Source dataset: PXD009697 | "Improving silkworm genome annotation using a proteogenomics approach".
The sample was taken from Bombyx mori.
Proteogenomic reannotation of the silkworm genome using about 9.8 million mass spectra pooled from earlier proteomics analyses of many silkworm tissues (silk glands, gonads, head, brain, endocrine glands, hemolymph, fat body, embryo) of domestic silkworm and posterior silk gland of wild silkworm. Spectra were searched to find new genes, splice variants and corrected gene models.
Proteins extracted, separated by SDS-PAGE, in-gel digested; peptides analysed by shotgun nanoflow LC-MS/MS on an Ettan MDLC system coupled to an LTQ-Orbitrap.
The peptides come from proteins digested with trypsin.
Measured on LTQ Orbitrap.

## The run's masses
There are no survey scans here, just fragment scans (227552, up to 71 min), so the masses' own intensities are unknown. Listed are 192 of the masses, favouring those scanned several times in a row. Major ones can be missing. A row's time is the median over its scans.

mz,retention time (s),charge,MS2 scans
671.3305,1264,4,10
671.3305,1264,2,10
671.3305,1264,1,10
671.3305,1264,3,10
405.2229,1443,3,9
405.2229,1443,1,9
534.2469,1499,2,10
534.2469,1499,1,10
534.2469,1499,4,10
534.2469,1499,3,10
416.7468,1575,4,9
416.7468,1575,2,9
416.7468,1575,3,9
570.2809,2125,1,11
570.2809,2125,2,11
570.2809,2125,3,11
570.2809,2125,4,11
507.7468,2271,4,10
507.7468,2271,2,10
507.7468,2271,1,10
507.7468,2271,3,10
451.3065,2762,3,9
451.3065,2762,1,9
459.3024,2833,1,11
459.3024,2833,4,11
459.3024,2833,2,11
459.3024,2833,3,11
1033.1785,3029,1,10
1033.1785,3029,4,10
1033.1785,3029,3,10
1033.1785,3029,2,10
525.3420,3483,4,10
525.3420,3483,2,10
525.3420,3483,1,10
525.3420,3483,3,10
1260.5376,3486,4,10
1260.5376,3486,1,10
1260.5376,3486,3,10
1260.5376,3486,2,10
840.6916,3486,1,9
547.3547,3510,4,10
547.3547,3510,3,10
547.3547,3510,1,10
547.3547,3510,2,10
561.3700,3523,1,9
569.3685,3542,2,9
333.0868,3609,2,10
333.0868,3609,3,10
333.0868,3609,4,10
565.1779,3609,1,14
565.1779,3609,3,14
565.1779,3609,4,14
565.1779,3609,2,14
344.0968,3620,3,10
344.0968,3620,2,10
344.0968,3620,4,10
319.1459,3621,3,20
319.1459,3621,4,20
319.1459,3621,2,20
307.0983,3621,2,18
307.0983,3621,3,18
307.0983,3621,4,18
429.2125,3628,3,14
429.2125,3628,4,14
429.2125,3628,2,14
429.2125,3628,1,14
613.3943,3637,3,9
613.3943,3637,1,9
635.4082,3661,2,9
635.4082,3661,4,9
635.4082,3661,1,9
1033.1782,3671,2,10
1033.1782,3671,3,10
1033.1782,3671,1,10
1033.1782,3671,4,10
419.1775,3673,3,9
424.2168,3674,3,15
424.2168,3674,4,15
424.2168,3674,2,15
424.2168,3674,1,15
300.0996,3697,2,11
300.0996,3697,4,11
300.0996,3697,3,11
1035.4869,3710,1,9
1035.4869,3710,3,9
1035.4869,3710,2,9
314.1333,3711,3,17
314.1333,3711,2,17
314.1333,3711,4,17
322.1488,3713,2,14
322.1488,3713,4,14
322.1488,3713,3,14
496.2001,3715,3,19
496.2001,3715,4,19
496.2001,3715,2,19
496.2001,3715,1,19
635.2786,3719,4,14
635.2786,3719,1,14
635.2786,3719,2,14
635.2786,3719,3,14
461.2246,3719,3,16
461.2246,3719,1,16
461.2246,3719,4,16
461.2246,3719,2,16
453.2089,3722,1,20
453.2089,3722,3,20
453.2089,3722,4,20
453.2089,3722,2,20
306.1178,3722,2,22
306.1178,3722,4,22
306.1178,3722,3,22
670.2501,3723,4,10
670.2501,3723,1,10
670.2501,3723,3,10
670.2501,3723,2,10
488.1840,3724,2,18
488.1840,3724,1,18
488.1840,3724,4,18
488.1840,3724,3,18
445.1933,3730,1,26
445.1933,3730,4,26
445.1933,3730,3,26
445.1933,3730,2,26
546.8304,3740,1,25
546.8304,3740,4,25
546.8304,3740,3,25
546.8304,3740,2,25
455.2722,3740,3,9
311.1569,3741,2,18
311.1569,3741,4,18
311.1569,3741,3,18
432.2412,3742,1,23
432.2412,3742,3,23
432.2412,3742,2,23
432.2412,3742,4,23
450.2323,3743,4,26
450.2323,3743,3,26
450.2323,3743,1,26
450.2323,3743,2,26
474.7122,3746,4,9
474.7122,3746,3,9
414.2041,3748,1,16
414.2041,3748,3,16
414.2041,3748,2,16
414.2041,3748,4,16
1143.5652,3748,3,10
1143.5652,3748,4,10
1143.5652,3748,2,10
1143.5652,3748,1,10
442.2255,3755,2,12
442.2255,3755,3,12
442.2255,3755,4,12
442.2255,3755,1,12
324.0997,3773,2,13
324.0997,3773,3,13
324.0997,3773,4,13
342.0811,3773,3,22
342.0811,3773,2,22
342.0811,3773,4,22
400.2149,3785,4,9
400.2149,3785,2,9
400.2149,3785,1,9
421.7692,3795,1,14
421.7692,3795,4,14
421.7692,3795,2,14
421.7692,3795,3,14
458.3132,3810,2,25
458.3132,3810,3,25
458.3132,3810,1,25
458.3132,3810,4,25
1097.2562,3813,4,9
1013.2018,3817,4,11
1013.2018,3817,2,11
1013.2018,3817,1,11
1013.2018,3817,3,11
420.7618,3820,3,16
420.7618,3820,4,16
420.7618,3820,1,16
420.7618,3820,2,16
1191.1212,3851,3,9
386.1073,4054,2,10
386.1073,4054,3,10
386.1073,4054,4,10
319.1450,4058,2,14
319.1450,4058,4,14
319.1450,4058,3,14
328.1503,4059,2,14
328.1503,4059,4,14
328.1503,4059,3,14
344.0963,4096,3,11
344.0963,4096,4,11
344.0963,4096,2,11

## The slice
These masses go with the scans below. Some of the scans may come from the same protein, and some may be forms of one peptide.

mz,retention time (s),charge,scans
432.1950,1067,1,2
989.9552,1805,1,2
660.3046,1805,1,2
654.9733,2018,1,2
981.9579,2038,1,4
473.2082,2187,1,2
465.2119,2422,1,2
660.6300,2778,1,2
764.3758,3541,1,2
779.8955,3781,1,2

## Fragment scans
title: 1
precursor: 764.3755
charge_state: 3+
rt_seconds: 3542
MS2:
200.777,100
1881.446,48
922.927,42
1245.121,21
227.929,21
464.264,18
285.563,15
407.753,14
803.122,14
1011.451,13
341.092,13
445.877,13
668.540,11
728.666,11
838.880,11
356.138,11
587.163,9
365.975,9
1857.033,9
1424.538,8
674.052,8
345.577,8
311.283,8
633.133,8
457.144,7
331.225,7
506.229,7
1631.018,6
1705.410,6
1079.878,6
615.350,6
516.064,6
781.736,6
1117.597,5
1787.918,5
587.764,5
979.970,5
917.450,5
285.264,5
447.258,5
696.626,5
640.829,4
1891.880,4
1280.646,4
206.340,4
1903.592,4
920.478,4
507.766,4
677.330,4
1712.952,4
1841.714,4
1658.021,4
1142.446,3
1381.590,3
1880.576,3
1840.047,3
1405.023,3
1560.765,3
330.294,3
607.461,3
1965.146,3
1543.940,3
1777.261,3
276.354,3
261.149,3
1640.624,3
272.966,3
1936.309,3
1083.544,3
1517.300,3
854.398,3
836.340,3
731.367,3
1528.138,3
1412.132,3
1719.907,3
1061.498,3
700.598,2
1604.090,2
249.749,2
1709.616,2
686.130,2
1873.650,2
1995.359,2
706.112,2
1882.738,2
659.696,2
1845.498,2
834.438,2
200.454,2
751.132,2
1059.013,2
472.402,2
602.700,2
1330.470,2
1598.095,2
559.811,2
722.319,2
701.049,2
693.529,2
Explained peaks:
1011.451 y(8)
506.229 y(8)^2+
587.764 y(9)^2+ +Y
838.880 y(13)^2+
922.927 y(15)^2+ +PA
447.258 b(4)
615.350 b(6) +PA
1117.597 b(10)
1280.646 b(11) +Y
ID: GLYLPAPYEIYPYFFVDSH
Chance of being right: 25%
Runners-up: none of these, 75%
Protein: Sex-specific storage-protein 1 (SP1, P09179), if the peptide is right

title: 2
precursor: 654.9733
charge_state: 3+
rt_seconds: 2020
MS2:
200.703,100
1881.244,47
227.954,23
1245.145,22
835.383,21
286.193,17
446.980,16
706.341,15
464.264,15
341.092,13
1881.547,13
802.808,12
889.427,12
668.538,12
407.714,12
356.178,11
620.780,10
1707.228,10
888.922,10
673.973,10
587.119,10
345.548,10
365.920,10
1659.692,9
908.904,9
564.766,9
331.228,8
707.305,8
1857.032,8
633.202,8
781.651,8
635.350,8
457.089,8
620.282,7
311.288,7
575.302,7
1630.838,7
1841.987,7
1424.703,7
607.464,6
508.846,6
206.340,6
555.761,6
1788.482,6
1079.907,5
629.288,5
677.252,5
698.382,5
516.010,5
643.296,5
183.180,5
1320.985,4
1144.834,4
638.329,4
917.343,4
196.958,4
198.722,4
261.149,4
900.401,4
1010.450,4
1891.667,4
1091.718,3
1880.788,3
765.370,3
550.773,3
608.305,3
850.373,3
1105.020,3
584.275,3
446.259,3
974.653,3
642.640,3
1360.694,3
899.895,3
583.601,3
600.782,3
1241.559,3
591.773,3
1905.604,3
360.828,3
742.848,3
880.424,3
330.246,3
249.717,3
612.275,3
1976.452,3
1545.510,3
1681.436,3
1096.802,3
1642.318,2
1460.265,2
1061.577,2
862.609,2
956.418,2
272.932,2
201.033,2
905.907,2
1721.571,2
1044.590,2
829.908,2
Explained peaks:
446.259 y(4)
575.302 y(5) +E
706.341 y(6) +M
835.383 y(7) +Q(deam)
888.922 y(15)^2+
564.766 b(10)^2+
629.288 b(11)^2+ +Q(deam)
908.904 b(16)^2+
555.761 b(10)-H2O^2+
620.282 b(11)-H2O^2+
620.780 b(11)-NH3^2+
899.895 b(16)-H2O^2+
889.427 y(15)^2+ iso1
900.401 b(16)-H2O^2+ iso1
ID: GETFVHTNELQ(deam)MEEAVK
Chance of being right: 80%
Runners-up: none of these, 20%
Protein: Sex-specific storage-protein 1 (SP1, P09179), if the peptide is right

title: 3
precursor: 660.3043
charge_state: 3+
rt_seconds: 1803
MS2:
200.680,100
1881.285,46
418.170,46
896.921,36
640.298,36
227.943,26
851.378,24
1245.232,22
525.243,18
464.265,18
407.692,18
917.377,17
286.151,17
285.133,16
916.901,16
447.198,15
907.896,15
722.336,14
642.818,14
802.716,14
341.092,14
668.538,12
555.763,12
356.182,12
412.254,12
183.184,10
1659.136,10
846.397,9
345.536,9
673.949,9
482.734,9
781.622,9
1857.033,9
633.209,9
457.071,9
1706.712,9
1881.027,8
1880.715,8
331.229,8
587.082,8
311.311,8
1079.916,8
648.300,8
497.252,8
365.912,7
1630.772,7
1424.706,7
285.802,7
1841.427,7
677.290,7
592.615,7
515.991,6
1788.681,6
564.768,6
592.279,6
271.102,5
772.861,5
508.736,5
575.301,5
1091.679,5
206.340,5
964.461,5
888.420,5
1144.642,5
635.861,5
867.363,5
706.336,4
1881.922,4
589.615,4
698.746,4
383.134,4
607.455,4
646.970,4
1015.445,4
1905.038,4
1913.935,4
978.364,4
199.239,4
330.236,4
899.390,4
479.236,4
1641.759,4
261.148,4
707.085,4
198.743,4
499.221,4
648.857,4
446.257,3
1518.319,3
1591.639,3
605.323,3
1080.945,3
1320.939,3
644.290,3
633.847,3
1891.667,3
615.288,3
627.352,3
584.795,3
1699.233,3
Explained peaks:
446.257 y(4)
575.301 y(5) +E
722.336 y(6) +M(ox)
851.378 y(7) +Q(deam)
964.461 y(8) +L
482.734 y(8)^2+
772.861 y(13)^2+
846.397 y(14)^2+ +F
896.921 y(15)^2+ +T
1015.445 b(9)
564.768 b(10)^2+ +L
867.363 b(15)^2+
916.901 b(16)^2+ +V
499.221 b(9)-H2O^2+
555.763 b(10)-H2O^2+
907.896 b(16)-H2O^2+
ID: GETFVHTNELQ(deam)M(ox)EEAVK
Chance of being right: 99%
Runners-up: -
Protein: Sex-specific storage-protein 1 (SP1, P09179)

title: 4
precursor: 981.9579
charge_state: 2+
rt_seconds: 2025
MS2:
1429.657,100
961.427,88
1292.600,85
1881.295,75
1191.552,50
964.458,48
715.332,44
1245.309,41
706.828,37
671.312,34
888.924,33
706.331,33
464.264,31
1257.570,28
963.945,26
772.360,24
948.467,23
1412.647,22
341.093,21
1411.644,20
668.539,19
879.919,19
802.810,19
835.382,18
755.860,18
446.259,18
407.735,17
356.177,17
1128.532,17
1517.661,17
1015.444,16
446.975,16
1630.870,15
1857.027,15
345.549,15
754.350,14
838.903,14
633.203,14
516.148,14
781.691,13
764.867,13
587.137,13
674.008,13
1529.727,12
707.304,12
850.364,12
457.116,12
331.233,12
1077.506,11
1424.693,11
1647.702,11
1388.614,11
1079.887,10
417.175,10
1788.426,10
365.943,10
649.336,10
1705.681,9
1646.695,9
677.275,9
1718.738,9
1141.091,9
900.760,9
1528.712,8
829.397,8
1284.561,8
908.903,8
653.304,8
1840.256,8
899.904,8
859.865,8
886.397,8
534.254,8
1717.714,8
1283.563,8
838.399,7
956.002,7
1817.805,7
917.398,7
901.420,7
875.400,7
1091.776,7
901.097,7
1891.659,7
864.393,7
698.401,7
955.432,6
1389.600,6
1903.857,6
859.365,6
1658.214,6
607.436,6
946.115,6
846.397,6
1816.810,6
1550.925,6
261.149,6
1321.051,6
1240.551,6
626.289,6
Compared with scan 3, this peptide measures about 15.99 Da lighter. Shared peaks include that scan's b(9) and y(4). Shifted by that mass, divided by the ion's charge: that scan's b(15)^2+ to 859.365, b(16)^2+ to 908.903, y(7) to 835.382, y(8) to 948.467, y(13)^2+ to 764.867.
Explained peaks:
446.259 y(4)
835.382 y(7) +Q(deam)ME
948.467 y(8) +L
1077.506 y(9) +E
1191.552 y(10) +N
1292.600 y(11) +T
1429.657 y(12) +H
715.332 y(12)^2+
1528.712 y(13) +V
764.867 y(13)^2+
838.399 y(14)^2+ +F
888.924 y(15)^2+ +T
534.254 b(5)
671.312 b(6) +H
772.360 b(7) +T
886.397 b(8) +N
1015.444 b(9) +E
1128.532 b(10) +L
1257.570 b(11) +Q(deam)
1388.614 b(12) +M
1517.661 b(13) +E
1646.695 b(14) +E
859.365 b(15)^2+ +A
1816.810 b(16) +V
908.903 b(16)^2+
1411.644 y(12)-H2O
755.860 y(13)-H2O^2+
829.397 y(14)-H2O^2+
879.919 y(15)-H2O^2+
417.175 b(4)-H2O
653.304 b(6)-H2O
754.350 b(7)-H2O
1240.551 b(11)-NH3
850.364 b(15)-H2O^2+
899.904 b(16)-H2O^2+
838.903 y(14)^2+ iso1
859.865 b(15)^2+ iso1
1412.647 y(12)-H2O iso1
1529.727 y(13) iso1
1647.702 b(14) iso1
1817.805 b(16) iso1
ID: GETFVHTNELQ(deam)MEEAVK
Chance of being right: 99%
Runners-up: -
Protein: Sex-specific storage-protein 1 (SP1, P09179)

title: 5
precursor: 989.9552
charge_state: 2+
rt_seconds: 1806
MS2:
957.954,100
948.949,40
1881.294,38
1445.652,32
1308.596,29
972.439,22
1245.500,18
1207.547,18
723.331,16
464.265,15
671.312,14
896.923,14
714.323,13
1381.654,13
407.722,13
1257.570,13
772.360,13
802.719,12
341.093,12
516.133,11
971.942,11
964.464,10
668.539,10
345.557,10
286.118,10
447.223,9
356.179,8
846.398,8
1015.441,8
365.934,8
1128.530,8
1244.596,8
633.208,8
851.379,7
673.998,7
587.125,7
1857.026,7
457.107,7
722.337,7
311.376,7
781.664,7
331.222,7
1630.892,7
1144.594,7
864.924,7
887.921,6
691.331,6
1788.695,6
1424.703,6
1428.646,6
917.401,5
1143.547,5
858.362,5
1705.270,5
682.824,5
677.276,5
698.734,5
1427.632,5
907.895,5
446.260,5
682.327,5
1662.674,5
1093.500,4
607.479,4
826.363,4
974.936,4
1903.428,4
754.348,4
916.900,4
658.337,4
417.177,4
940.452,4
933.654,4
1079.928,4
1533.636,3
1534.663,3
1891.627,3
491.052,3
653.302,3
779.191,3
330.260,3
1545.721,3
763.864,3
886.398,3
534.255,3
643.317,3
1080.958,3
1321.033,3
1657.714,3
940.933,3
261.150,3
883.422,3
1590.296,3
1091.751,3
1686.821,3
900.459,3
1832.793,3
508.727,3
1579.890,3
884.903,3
Same neutral mass as scan 3, in a different charge state and at about the same time. Shared peaks include that scan's b(9), b(16)^2+, y(4), y(6), y(7), y(8), y(14)^2+ and y(15)^2+.
Explained peaks:
446.260 y(4)
722.337 y(6) +M(ox)E
851.379 y(7) +Q(deam)
964.464 y(8) +L
1093.500 y(9) +E
1207.547 y(10) +N
1308.596 y(11) +T
1445.652 y(12) +H
723.331 y(12)^2+
846.398 y(14)^2+ +FV
896.923 y(15)^2+ +T
534.255 b(5)
671.312 b(6) +H
772.360 b(7) +T
886.398 b(8) +N
1015.441 b(9) +E
1128.530 b(10) +L
1257.570 b(11) +Q(deam)
1533.636 b(13) +M(ox)E
1832.793 b(16) +EAV
916.900 b(16)^2+
658.337 y(6)-CH4SO
900.459 y(8)-CH4SO
1143.547 y(10)-CH4SO
1244.596 y(11)-CH4SO
1381.654 y(12)-CH4SO
1427.632 y(12)-H2O
691.331 y(12)-CH4SO^2+
714.323 y(12)-H2O^2+
763.864 y(13)-H2O^2+
864.924 y(15)-CH4SO^2+
887.921 y(15)-H2O^2+
417.177 b(4)-H2O
653.302 b(6)-H2O
754.348 b(7)-H2O
858.362 b(15)-H2O^2+
907.895 b(16)-H2O^2+
643.317 a(6)
957.954 prec-CH4SO^2+
917.401 b(16)^2+ iso1
1428.646 y(12)-H2O iso1
ID: GETFVHTNELQ(deam)M(ox)EEAVK
Chance of being right: 99%
Runners-up: -
Protein: Sex-specific storage-protein 1 (SP1, P09179)

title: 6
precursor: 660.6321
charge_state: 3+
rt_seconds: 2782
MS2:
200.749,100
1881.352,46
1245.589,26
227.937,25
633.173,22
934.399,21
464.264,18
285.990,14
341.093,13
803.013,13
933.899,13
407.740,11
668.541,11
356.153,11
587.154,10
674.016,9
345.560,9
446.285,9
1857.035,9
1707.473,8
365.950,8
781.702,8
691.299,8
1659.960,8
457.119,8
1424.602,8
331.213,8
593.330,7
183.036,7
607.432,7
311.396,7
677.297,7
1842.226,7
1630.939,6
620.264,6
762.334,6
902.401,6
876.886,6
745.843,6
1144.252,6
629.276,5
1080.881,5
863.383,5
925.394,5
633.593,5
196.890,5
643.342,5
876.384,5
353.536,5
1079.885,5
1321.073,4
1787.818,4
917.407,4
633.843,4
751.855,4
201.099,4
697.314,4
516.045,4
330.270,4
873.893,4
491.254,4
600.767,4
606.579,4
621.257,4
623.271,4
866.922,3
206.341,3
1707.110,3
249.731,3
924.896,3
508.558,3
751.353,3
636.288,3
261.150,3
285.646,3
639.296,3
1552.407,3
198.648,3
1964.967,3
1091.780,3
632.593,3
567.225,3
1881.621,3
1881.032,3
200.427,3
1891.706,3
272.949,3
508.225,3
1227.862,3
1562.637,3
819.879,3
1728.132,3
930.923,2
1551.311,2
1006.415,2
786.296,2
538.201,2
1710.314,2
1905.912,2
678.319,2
Explained peaks:
620.264 y(4)
691.299 y(5) +A
762.334 y(6) +A
863.383 y(7) +T
745.843 y(12)^2+
876.384 y(15)^2+ +GGM[+15.9949]
933.899 y(16)^2+ +N[+0.9840]
924.896 y(16)-H2O^2+
925.394 y(16)-NH3^2+
639.296 prec-CH4SO^3+
876.886 y(15)^2+ iso1
934.399 y(16)^2+ iso1
ID: IN[+0.9840]GGM[+15.9949]FVYAFTAAC[+58.0055]FHR
Chance of being right: 65%
Runners-up: none of these, 35%
Protein: Sex-specific storage-protein 1 (SP1, P09179), if the peptide is right

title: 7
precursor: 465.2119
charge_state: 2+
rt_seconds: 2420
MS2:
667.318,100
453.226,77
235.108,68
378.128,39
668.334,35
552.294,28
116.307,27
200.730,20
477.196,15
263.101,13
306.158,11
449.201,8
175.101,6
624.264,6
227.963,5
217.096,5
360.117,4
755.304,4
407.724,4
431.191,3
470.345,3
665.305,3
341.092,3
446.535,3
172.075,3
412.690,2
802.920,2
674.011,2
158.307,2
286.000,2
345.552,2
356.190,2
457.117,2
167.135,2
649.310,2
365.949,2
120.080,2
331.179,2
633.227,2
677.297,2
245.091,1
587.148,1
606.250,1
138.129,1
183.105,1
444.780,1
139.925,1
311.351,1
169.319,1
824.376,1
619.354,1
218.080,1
Explained peaks:
306.158 y(2) +MR
453.226 y(3) +F
552.294 y(4) +V
667.318 y(5) +D
263.101 b(2) +DF
378.128 b(3) +D
477.196 b(4) +V
624.264 b(5) +F
755.304 b(6) +M
649.310 y(5)-H2O
245.091 b(2)-H2O
360.117 b(3)-H2O
606.250 b(5)-H2O
235.108 a(2)
449.201 a(4)
120.080 Imm-F
ID: DFDVFMR
Chance of being right: 98%
Runners-up: -
Protein: Sex-specific storage-protein 1 (SP1, P09179)

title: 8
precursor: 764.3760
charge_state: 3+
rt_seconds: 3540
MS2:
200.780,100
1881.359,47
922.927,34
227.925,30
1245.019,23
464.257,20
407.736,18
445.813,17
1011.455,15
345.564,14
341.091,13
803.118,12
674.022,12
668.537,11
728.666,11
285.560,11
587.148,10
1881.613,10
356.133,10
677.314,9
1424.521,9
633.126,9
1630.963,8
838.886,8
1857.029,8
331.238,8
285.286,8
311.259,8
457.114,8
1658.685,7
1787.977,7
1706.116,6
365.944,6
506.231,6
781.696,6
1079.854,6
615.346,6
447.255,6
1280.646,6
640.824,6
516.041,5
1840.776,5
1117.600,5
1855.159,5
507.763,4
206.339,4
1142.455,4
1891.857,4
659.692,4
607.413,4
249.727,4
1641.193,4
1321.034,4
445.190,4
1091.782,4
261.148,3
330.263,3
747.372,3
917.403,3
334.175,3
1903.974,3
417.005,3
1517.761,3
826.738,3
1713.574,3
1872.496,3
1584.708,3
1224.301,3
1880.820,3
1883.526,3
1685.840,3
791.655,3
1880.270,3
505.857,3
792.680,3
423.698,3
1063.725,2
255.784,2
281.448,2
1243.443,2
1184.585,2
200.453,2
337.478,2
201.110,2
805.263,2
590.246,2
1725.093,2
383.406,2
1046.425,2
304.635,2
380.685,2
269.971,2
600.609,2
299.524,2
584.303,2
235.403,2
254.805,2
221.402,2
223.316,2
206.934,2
Explained peaks:
1011.455 y(8)
506.231 y(8)^2+
838.886 y(13)^2+
922.927 y(15)^2+ +PA
334.175 b(3) +GLY
447.255 b(4) +L
615.346 b(6) +PA
1117.600 b(10)
1280.646 b(11) +Y
ID: GLYLPAPYEIYPYFFVDSH
Chance of being right: 25%
Runners-up: none of these, 75%
Protein: Sex-specific storage-protein 1 (SP1, P09179), if the peptide is right

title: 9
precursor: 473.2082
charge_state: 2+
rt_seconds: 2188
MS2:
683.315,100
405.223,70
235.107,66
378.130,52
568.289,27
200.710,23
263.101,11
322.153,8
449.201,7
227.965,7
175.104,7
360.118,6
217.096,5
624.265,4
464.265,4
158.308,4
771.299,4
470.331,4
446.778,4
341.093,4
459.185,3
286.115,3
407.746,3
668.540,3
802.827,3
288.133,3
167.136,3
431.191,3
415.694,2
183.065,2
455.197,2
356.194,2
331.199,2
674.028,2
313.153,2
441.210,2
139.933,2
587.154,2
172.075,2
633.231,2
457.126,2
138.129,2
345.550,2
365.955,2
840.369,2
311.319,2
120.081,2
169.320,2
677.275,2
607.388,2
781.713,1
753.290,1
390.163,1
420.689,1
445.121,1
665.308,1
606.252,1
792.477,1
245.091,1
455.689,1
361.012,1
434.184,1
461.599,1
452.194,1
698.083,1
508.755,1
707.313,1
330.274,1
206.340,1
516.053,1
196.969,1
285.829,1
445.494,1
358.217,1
Against scan 7, this peptide measures about 15.99 Da heavier. Shared peaks include scan 7's b(2), b(3) and b(5). Moved by the same mass: scan 7's b(6) to 771.299, y(2) to 322.153, y(4) to 568.289, y(5) to 683.315.
Explained peaks:
322.153 y(2) +M(ox)R
568.289 y(4) +VF
683.315 y(5) +D
415.694 y(6)^2+ +F
263.101 b(2) +DF
378.130 b(3) +D
624.265 b(5) +VF
771.299 b(6) +M(ox)
405.223 y(3)-CH4SO
452.194 y(3)-NH3
665.308 y(5)-H2O
245.091 b(2)-H2O
360.118 b(3)-H2O
459.185 b(4)-H2O
606.252 b(5)-H2O
753.290 b(6)-H2O
235.107 a(2)
441.210 prec-CH4SO^2+
120.081 Imm-F
ID: DFDVFM(ox)R
Chance of being right: 95%
Runners-up: -
Protein: Sex-specific storage-protein 1 (SP1, P09179)

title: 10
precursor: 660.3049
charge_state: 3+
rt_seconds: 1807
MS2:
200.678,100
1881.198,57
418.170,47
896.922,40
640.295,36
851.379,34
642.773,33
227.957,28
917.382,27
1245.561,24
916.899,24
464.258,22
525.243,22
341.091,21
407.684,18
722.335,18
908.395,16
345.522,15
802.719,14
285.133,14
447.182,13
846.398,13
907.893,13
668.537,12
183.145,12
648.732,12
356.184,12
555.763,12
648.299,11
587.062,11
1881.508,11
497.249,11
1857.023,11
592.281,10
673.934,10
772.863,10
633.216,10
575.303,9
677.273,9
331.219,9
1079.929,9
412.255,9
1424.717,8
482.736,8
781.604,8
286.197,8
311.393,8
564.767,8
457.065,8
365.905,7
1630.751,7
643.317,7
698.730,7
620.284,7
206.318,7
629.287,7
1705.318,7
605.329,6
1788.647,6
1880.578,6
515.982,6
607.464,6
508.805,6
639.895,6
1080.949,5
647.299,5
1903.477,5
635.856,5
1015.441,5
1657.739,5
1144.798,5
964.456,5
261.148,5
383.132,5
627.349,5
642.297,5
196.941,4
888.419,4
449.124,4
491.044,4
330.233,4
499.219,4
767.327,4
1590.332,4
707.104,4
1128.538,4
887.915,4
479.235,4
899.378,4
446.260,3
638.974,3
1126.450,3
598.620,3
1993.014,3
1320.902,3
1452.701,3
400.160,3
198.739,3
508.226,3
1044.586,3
The same precursor as scan 3 and at about the same time. Recurring here: that scan's y(5), y(6), y(7), y(8), y(8)^2+, y(13)^2+, y(14)^2+ and y(15)^2+.
Explained peaks:
446.260 y(4)
575.303 y(5) +E
722.335 y(6) +M(ox)
851.379 y(7) +Q(deam)
964.456 y(8) +L
482.736 y(8)^2+
772.863 y(13)^2+
846.398 y(14)^2+ +F
896.922 y(15)^2+ +T
1015.441 b(9)
508.226 b(9)^2+
564.767 b(10)^2+ +L
629.287 b(11)^2+ +Q(deam)
767.327 b(13)^2+ +M(ox)E
916.899 b(16)^2+ +EAV
887.915 y(15)-H2O^2+
499.219 b(9)-H2O^2+
555.763 b(10)-H2O^2+
620.284 b(11)-H2O^2+
907.893 b(16)-H2O^2+
908.395 b(16)-NH3^2+
638.974 prec-CH4SO^3+
888.419 y(15)-H2O^2+ iso1
ID: GETFVHTNELQ(deam)M(ox)EEAVK
Chance of being right: 99%
Runners-up: -
Protein: Sex-specific storage-protein 1 (SP1, P09179)

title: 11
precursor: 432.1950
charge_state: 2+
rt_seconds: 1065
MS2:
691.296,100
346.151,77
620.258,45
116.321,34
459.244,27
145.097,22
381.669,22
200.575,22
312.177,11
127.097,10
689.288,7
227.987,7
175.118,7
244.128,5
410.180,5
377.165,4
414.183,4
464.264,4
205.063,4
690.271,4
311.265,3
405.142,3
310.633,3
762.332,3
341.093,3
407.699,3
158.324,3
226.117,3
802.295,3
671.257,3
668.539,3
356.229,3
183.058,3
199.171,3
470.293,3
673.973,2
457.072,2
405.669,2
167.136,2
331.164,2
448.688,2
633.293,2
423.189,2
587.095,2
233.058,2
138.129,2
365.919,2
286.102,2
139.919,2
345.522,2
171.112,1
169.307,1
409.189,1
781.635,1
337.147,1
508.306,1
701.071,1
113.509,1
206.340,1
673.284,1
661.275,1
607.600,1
Explained peaks:
175.118 y(1) +R
312.177 y(2) +H
459.244 y(3) +F
620.258 y(4) +C[+58.0055]
310.633 y(4)^2+
691.296 y(5) +A
346.151 y(5)^2+
762.332 y(6) +A
381.669 y(6)^2+
244.128 b(3) +TAA
405.142 b(4) +C[+58.0055]
226.117 b(3)-H2O
671.257 b(6)-H2O
145.097 a(2)
423.189 prec-H2O^2+
205.063 AC[+58.0055]-CO internal
233.058 AC[+58.0055] internal
ID: TAAC[+58.0055]FHR
Chance of being right: 90%
Runners-up: -
Protein: Sex-specific storage-protein 1 (SP1, P09179)

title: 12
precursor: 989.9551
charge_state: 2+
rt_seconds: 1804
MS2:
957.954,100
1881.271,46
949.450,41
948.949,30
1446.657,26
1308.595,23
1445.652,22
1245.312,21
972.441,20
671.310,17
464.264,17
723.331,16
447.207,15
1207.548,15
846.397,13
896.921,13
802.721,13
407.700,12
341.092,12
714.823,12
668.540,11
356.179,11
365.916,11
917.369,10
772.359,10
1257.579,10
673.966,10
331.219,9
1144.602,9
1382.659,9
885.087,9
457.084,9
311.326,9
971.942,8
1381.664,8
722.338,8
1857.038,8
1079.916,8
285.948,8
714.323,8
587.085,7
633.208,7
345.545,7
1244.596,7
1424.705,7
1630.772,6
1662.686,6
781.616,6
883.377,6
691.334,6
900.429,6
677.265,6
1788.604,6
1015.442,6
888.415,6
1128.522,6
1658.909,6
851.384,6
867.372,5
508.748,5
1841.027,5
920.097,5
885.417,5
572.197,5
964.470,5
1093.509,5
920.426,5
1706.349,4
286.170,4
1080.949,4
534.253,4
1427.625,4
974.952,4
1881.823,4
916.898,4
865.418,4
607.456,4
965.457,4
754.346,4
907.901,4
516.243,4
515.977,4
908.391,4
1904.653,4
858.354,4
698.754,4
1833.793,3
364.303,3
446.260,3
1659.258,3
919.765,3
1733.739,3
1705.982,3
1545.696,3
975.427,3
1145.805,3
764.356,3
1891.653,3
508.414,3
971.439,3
Same precursor as scan 5 and at about the same time. Shared peaks include that scan's y(8), y(9), y(10), y(11), y(12), y(12)^2+, y(14)^2+ and y(15)^2+.
Explained peaks:
446.260 y(4)
722.338 y(6) +M(ox)E
851.384 y(7) +Q(deam)
964.470 y(8) +L
1093.509 y(9) +E
1207.548 y(10) +N
1308.595 y(11) +T
1445.652 y(12) +H
723.331 y(12)^2+
846.397 y(14)^2+ +FV
896.921 y(15)^2+ +T
534.253 b(5)
671.310 b(6) +H
772.359 b(7) +T
1015.442 b(9) +NE
1128.522 b(10) +L
1257.579 b(11) +Q(deam)
1662.686 b(14) +M(ox)EE
1733.739 b(15) +A
867.372 b(15)^2+
916.898 b(16)^2+ +V
1244.596 y(11)-CH4SO
1381.664 y(12)-CH4SO
1427.625 y(12)-H2O
691.334 y(12)-CH4SO^2+
714.323 y(12)-H2O^2+
714.823 y(12)-NH3^2+
764.356 y(13)-NH3^2+
888.415 y(15)-NH3^2+
516.243 b(5)-H2O
754.346 b(7)-H2O
858.354 b(15)-H2O^2+
907.901 b(16)-H2O^2+
908.391 b(16)-NH3^2+
957.954 prec-CH4SO^2+
1382.659 y(12)-CH4SO iso1
1446.657 y(12) iso1
ID: GETFVHTNELQ(deam)M(ox)EEAVK
Chance of being right: 99%
Runners-up: -
Protein: Sex-specific storage-protein 1 (SP1, P09179)

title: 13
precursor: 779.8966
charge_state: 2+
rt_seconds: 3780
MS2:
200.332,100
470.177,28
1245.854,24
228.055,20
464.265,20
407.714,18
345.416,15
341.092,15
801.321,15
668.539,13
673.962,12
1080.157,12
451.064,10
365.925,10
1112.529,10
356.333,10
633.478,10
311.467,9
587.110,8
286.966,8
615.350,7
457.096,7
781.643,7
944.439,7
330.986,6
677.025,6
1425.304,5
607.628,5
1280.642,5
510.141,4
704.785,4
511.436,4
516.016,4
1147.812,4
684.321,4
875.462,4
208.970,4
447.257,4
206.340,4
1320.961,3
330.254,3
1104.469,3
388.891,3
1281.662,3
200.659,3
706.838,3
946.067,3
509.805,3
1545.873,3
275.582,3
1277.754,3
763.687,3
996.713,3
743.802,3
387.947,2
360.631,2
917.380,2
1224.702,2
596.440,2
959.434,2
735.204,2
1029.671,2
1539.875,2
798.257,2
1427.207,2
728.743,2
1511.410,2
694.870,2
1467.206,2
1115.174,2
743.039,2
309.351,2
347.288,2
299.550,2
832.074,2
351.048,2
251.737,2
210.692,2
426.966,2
Explained peaks:
684.321 y(5)
944.439 y(7) +PY
1112.529 y(9) +PA
447.257 b(4)
615.350 b(6) +PA
875.462 b(8) +PY
1280.642 b(11) +EIY
ID: GLYLPAPYEIYPY
Chance of being right: 35%
Runners-up: none of these, 65%
Protein: Sex-specific storage-protein 1 (SP1, P09179), if the peptide is right

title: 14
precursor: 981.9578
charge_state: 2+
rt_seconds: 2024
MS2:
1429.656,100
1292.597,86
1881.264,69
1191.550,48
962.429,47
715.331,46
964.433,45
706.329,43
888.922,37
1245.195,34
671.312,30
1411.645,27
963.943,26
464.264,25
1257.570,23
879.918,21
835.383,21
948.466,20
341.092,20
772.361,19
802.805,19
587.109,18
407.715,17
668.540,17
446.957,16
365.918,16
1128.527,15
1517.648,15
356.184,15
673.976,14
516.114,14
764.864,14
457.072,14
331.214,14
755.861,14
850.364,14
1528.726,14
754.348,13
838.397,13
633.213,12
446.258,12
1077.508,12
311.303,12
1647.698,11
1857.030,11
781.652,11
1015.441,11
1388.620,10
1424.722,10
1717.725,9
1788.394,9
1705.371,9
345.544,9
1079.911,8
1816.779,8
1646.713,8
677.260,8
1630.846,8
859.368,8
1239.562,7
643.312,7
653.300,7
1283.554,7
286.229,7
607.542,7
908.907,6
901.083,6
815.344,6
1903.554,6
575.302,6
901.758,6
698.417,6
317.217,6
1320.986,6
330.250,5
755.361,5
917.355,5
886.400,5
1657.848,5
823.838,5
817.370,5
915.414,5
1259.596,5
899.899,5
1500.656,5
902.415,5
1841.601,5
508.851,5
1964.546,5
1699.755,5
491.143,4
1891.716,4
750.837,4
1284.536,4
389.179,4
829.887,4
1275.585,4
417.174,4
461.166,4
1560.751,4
Same precursor as scan 4 and at about the same time. Shared peaks include scan 4's y(10), y(11), y(12), y(12)^2+, y(13), y(13)^2+, y(14)^2+ and y(15)^2+.
Explained peaks:
317.217 y(3) +AVK
446.258 y(4) +E
575.302 y(5) +E
835.383 y(7) +Q(deam)M
948.466 y(8) +L
1077.508 y(9) +E
1191.550 y(10) +N
1292.597 y(11) +T
1429.656 y(12) +H
715.331 y(12)^2+
1528.726 y(13) +V
764.864 y(13)^2+
838.397 y(14)^2+ +F
888.922 y(15)^2+ +T
671.312 b(6)
772.361 b(7) +T
886.400 b(8) +N
1015.441 b(9) +E
1128.527 b(10) +L
1257.570 b(11) +Q(deam)
1388.620 b(12) +M
1517.648 b(13) +E
1717.725 b(15) +EA
859.368 b(15)^2+
1816.779 b(16) +V
908.907 b(16)^2+
817.370 y(7)-H2O
1411.645 y(12)-H2O
706.329 y(12)-H2O^2+
755.861 y(13)-H2O^2+
829.887 y(14)-NH3^2+
879.918 y(15)-H2O^2+
417.174 b(4)-H2O
653.300 b(6)-H2O
754.348 b(7)-H2O
1239.562 b(11)-H2O
815.344 b(14)-NH3^2+
850.364 b(15)-H2O^2+
899.899 b(16)-H2O^2+
643.312 a(6)
461.166 MEEA internal
ID: GETFVHTNELQ(deam)MEEAVK
Chance of being right: 99%
Runners-up: -
Protein: Sex-specific storage-protein 1 (SP1, P09179)

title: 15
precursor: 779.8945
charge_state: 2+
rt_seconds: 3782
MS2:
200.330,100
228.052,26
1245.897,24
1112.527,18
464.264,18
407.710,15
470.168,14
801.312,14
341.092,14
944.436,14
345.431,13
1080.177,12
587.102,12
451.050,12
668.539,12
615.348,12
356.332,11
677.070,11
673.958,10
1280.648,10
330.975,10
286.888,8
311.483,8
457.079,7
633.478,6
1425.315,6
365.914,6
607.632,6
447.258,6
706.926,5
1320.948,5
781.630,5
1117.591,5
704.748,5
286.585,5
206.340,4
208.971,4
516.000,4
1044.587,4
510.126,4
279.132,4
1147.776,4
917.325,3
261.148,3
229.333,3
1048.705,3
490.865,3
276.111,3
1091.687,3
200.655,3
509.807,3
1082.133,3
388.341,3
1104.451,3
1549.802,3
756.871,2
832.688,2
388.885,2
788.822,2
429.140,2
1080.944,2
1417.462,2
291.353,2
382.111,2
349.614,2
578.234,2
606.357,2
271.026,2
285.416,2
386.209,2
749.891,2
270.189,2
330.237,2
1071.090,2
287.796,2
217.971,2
Explained peaks:
279.132 y(2) +PY
944.436 y(7)
1112.527 y(9) +PA
447.258 b(4)
615.348 b(6) +PA
1117.591 b(10)
1280.648 b(11) +Y
ID: GLYLPAPYEIYPY
Chance of being right: 40%
Runners-up: none of these, 60%
Protein: Sex-specific storage-protein 1 (SP1, P09179), if the peptide is right

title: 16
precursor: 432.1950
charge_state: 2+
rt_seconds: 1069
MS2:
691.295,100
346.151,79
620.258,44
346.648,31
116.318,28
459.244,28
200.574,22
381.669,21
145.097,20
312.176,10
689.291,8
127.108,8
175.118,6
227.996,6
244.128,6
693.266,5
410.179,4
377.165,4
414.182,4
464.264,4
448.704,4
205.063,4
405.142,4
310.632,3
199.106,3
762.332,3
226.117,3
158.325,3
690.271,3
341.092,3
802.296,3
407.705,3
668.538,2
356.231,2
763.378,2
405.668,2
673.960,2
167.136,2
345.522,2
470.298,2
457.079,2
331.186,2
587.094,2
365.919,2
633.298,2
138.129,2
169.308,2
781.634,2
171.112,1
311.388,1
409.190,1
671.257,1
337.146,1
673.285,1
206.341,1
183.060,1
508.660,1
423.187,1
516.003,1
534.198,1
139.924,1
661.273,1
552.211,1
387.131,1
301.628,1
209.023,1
Same precursor as scan 11 and at about the same time. The peaks in common include that scan's y(2), y(3), y(4), y(4)^2+, y(5), y(5)^2+, y(6) and y(6)^2+.
Explained peaks:
175.118 y(1) +R
312.176 y(2) +H
459.244 y(3) +F
620.258 y(4) +C[+58.0055]
310.632 y(4)^2+
691.295 y(5) +A
346.151 y(5)^2+
762.332 y(6) +A
381.669 y(6)^2+
244.128 b(3) +TAA
405.142 b(4) +C[+58.0055]
552.211 b(5) +F
226.117 b(3)-H2O
387.131 b(4)-H2O
534.198 b(5)-H2O
671.257 b(6)-H2O
145.097 a(2)
423.187 prec-H2O^2+
ID: TAAC[+58.0055]FHR
Chance of being right: 90%
Runners-up: -
Protein: Sex-specific storage-protein 1 (SP1, P09179)

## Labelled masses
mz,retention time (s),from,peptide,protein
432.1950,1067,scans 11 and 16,TAAC[+58.0055]FHR,SP1
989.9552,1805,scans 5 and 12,GETFVHTNELQ(deam)M(ox)EEAVK,SP1
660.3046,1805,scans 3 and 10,GETFVHTNELQ(deam)M(ox)EEAVK,SP1
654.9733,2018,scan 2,GETFVHTNELQ(deam)MEEAVK (uncertain),"SP1, if the peptide is right"
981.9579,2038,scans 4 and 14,GETFVHTNELQ(deam)MEEAVK,SP1
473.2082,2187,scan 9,DFDVFM(ox)R,SP1
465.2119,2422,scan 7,DFDVFMR,SP1
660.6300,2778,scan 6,IN[+0.9840]GGM[+15.9949]FVYAFTAAC[+58.0055]FHR (uncertain),"SP1, if the peptide is right"
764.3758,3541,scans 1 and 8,GLYLPAPYEIYPYFFVDSH (only a guess),"SP1, if the peptide is right"
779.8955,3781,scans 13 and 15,GLYLPAPYEIYPY (only a guess),"SP1, if the peptide is right"

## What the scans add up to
- Scans 3, 4, 5, 7, 9, 10, 11, 12, 14 and 16: 3 peptides of Sex-specific storage-protein 1 (SP1, P09179). These scans cover residues 97-113, 123-129 and 148-154 of its 747 residues. Scans 1, 2, 6, 8, 13 and 15 may belong here too.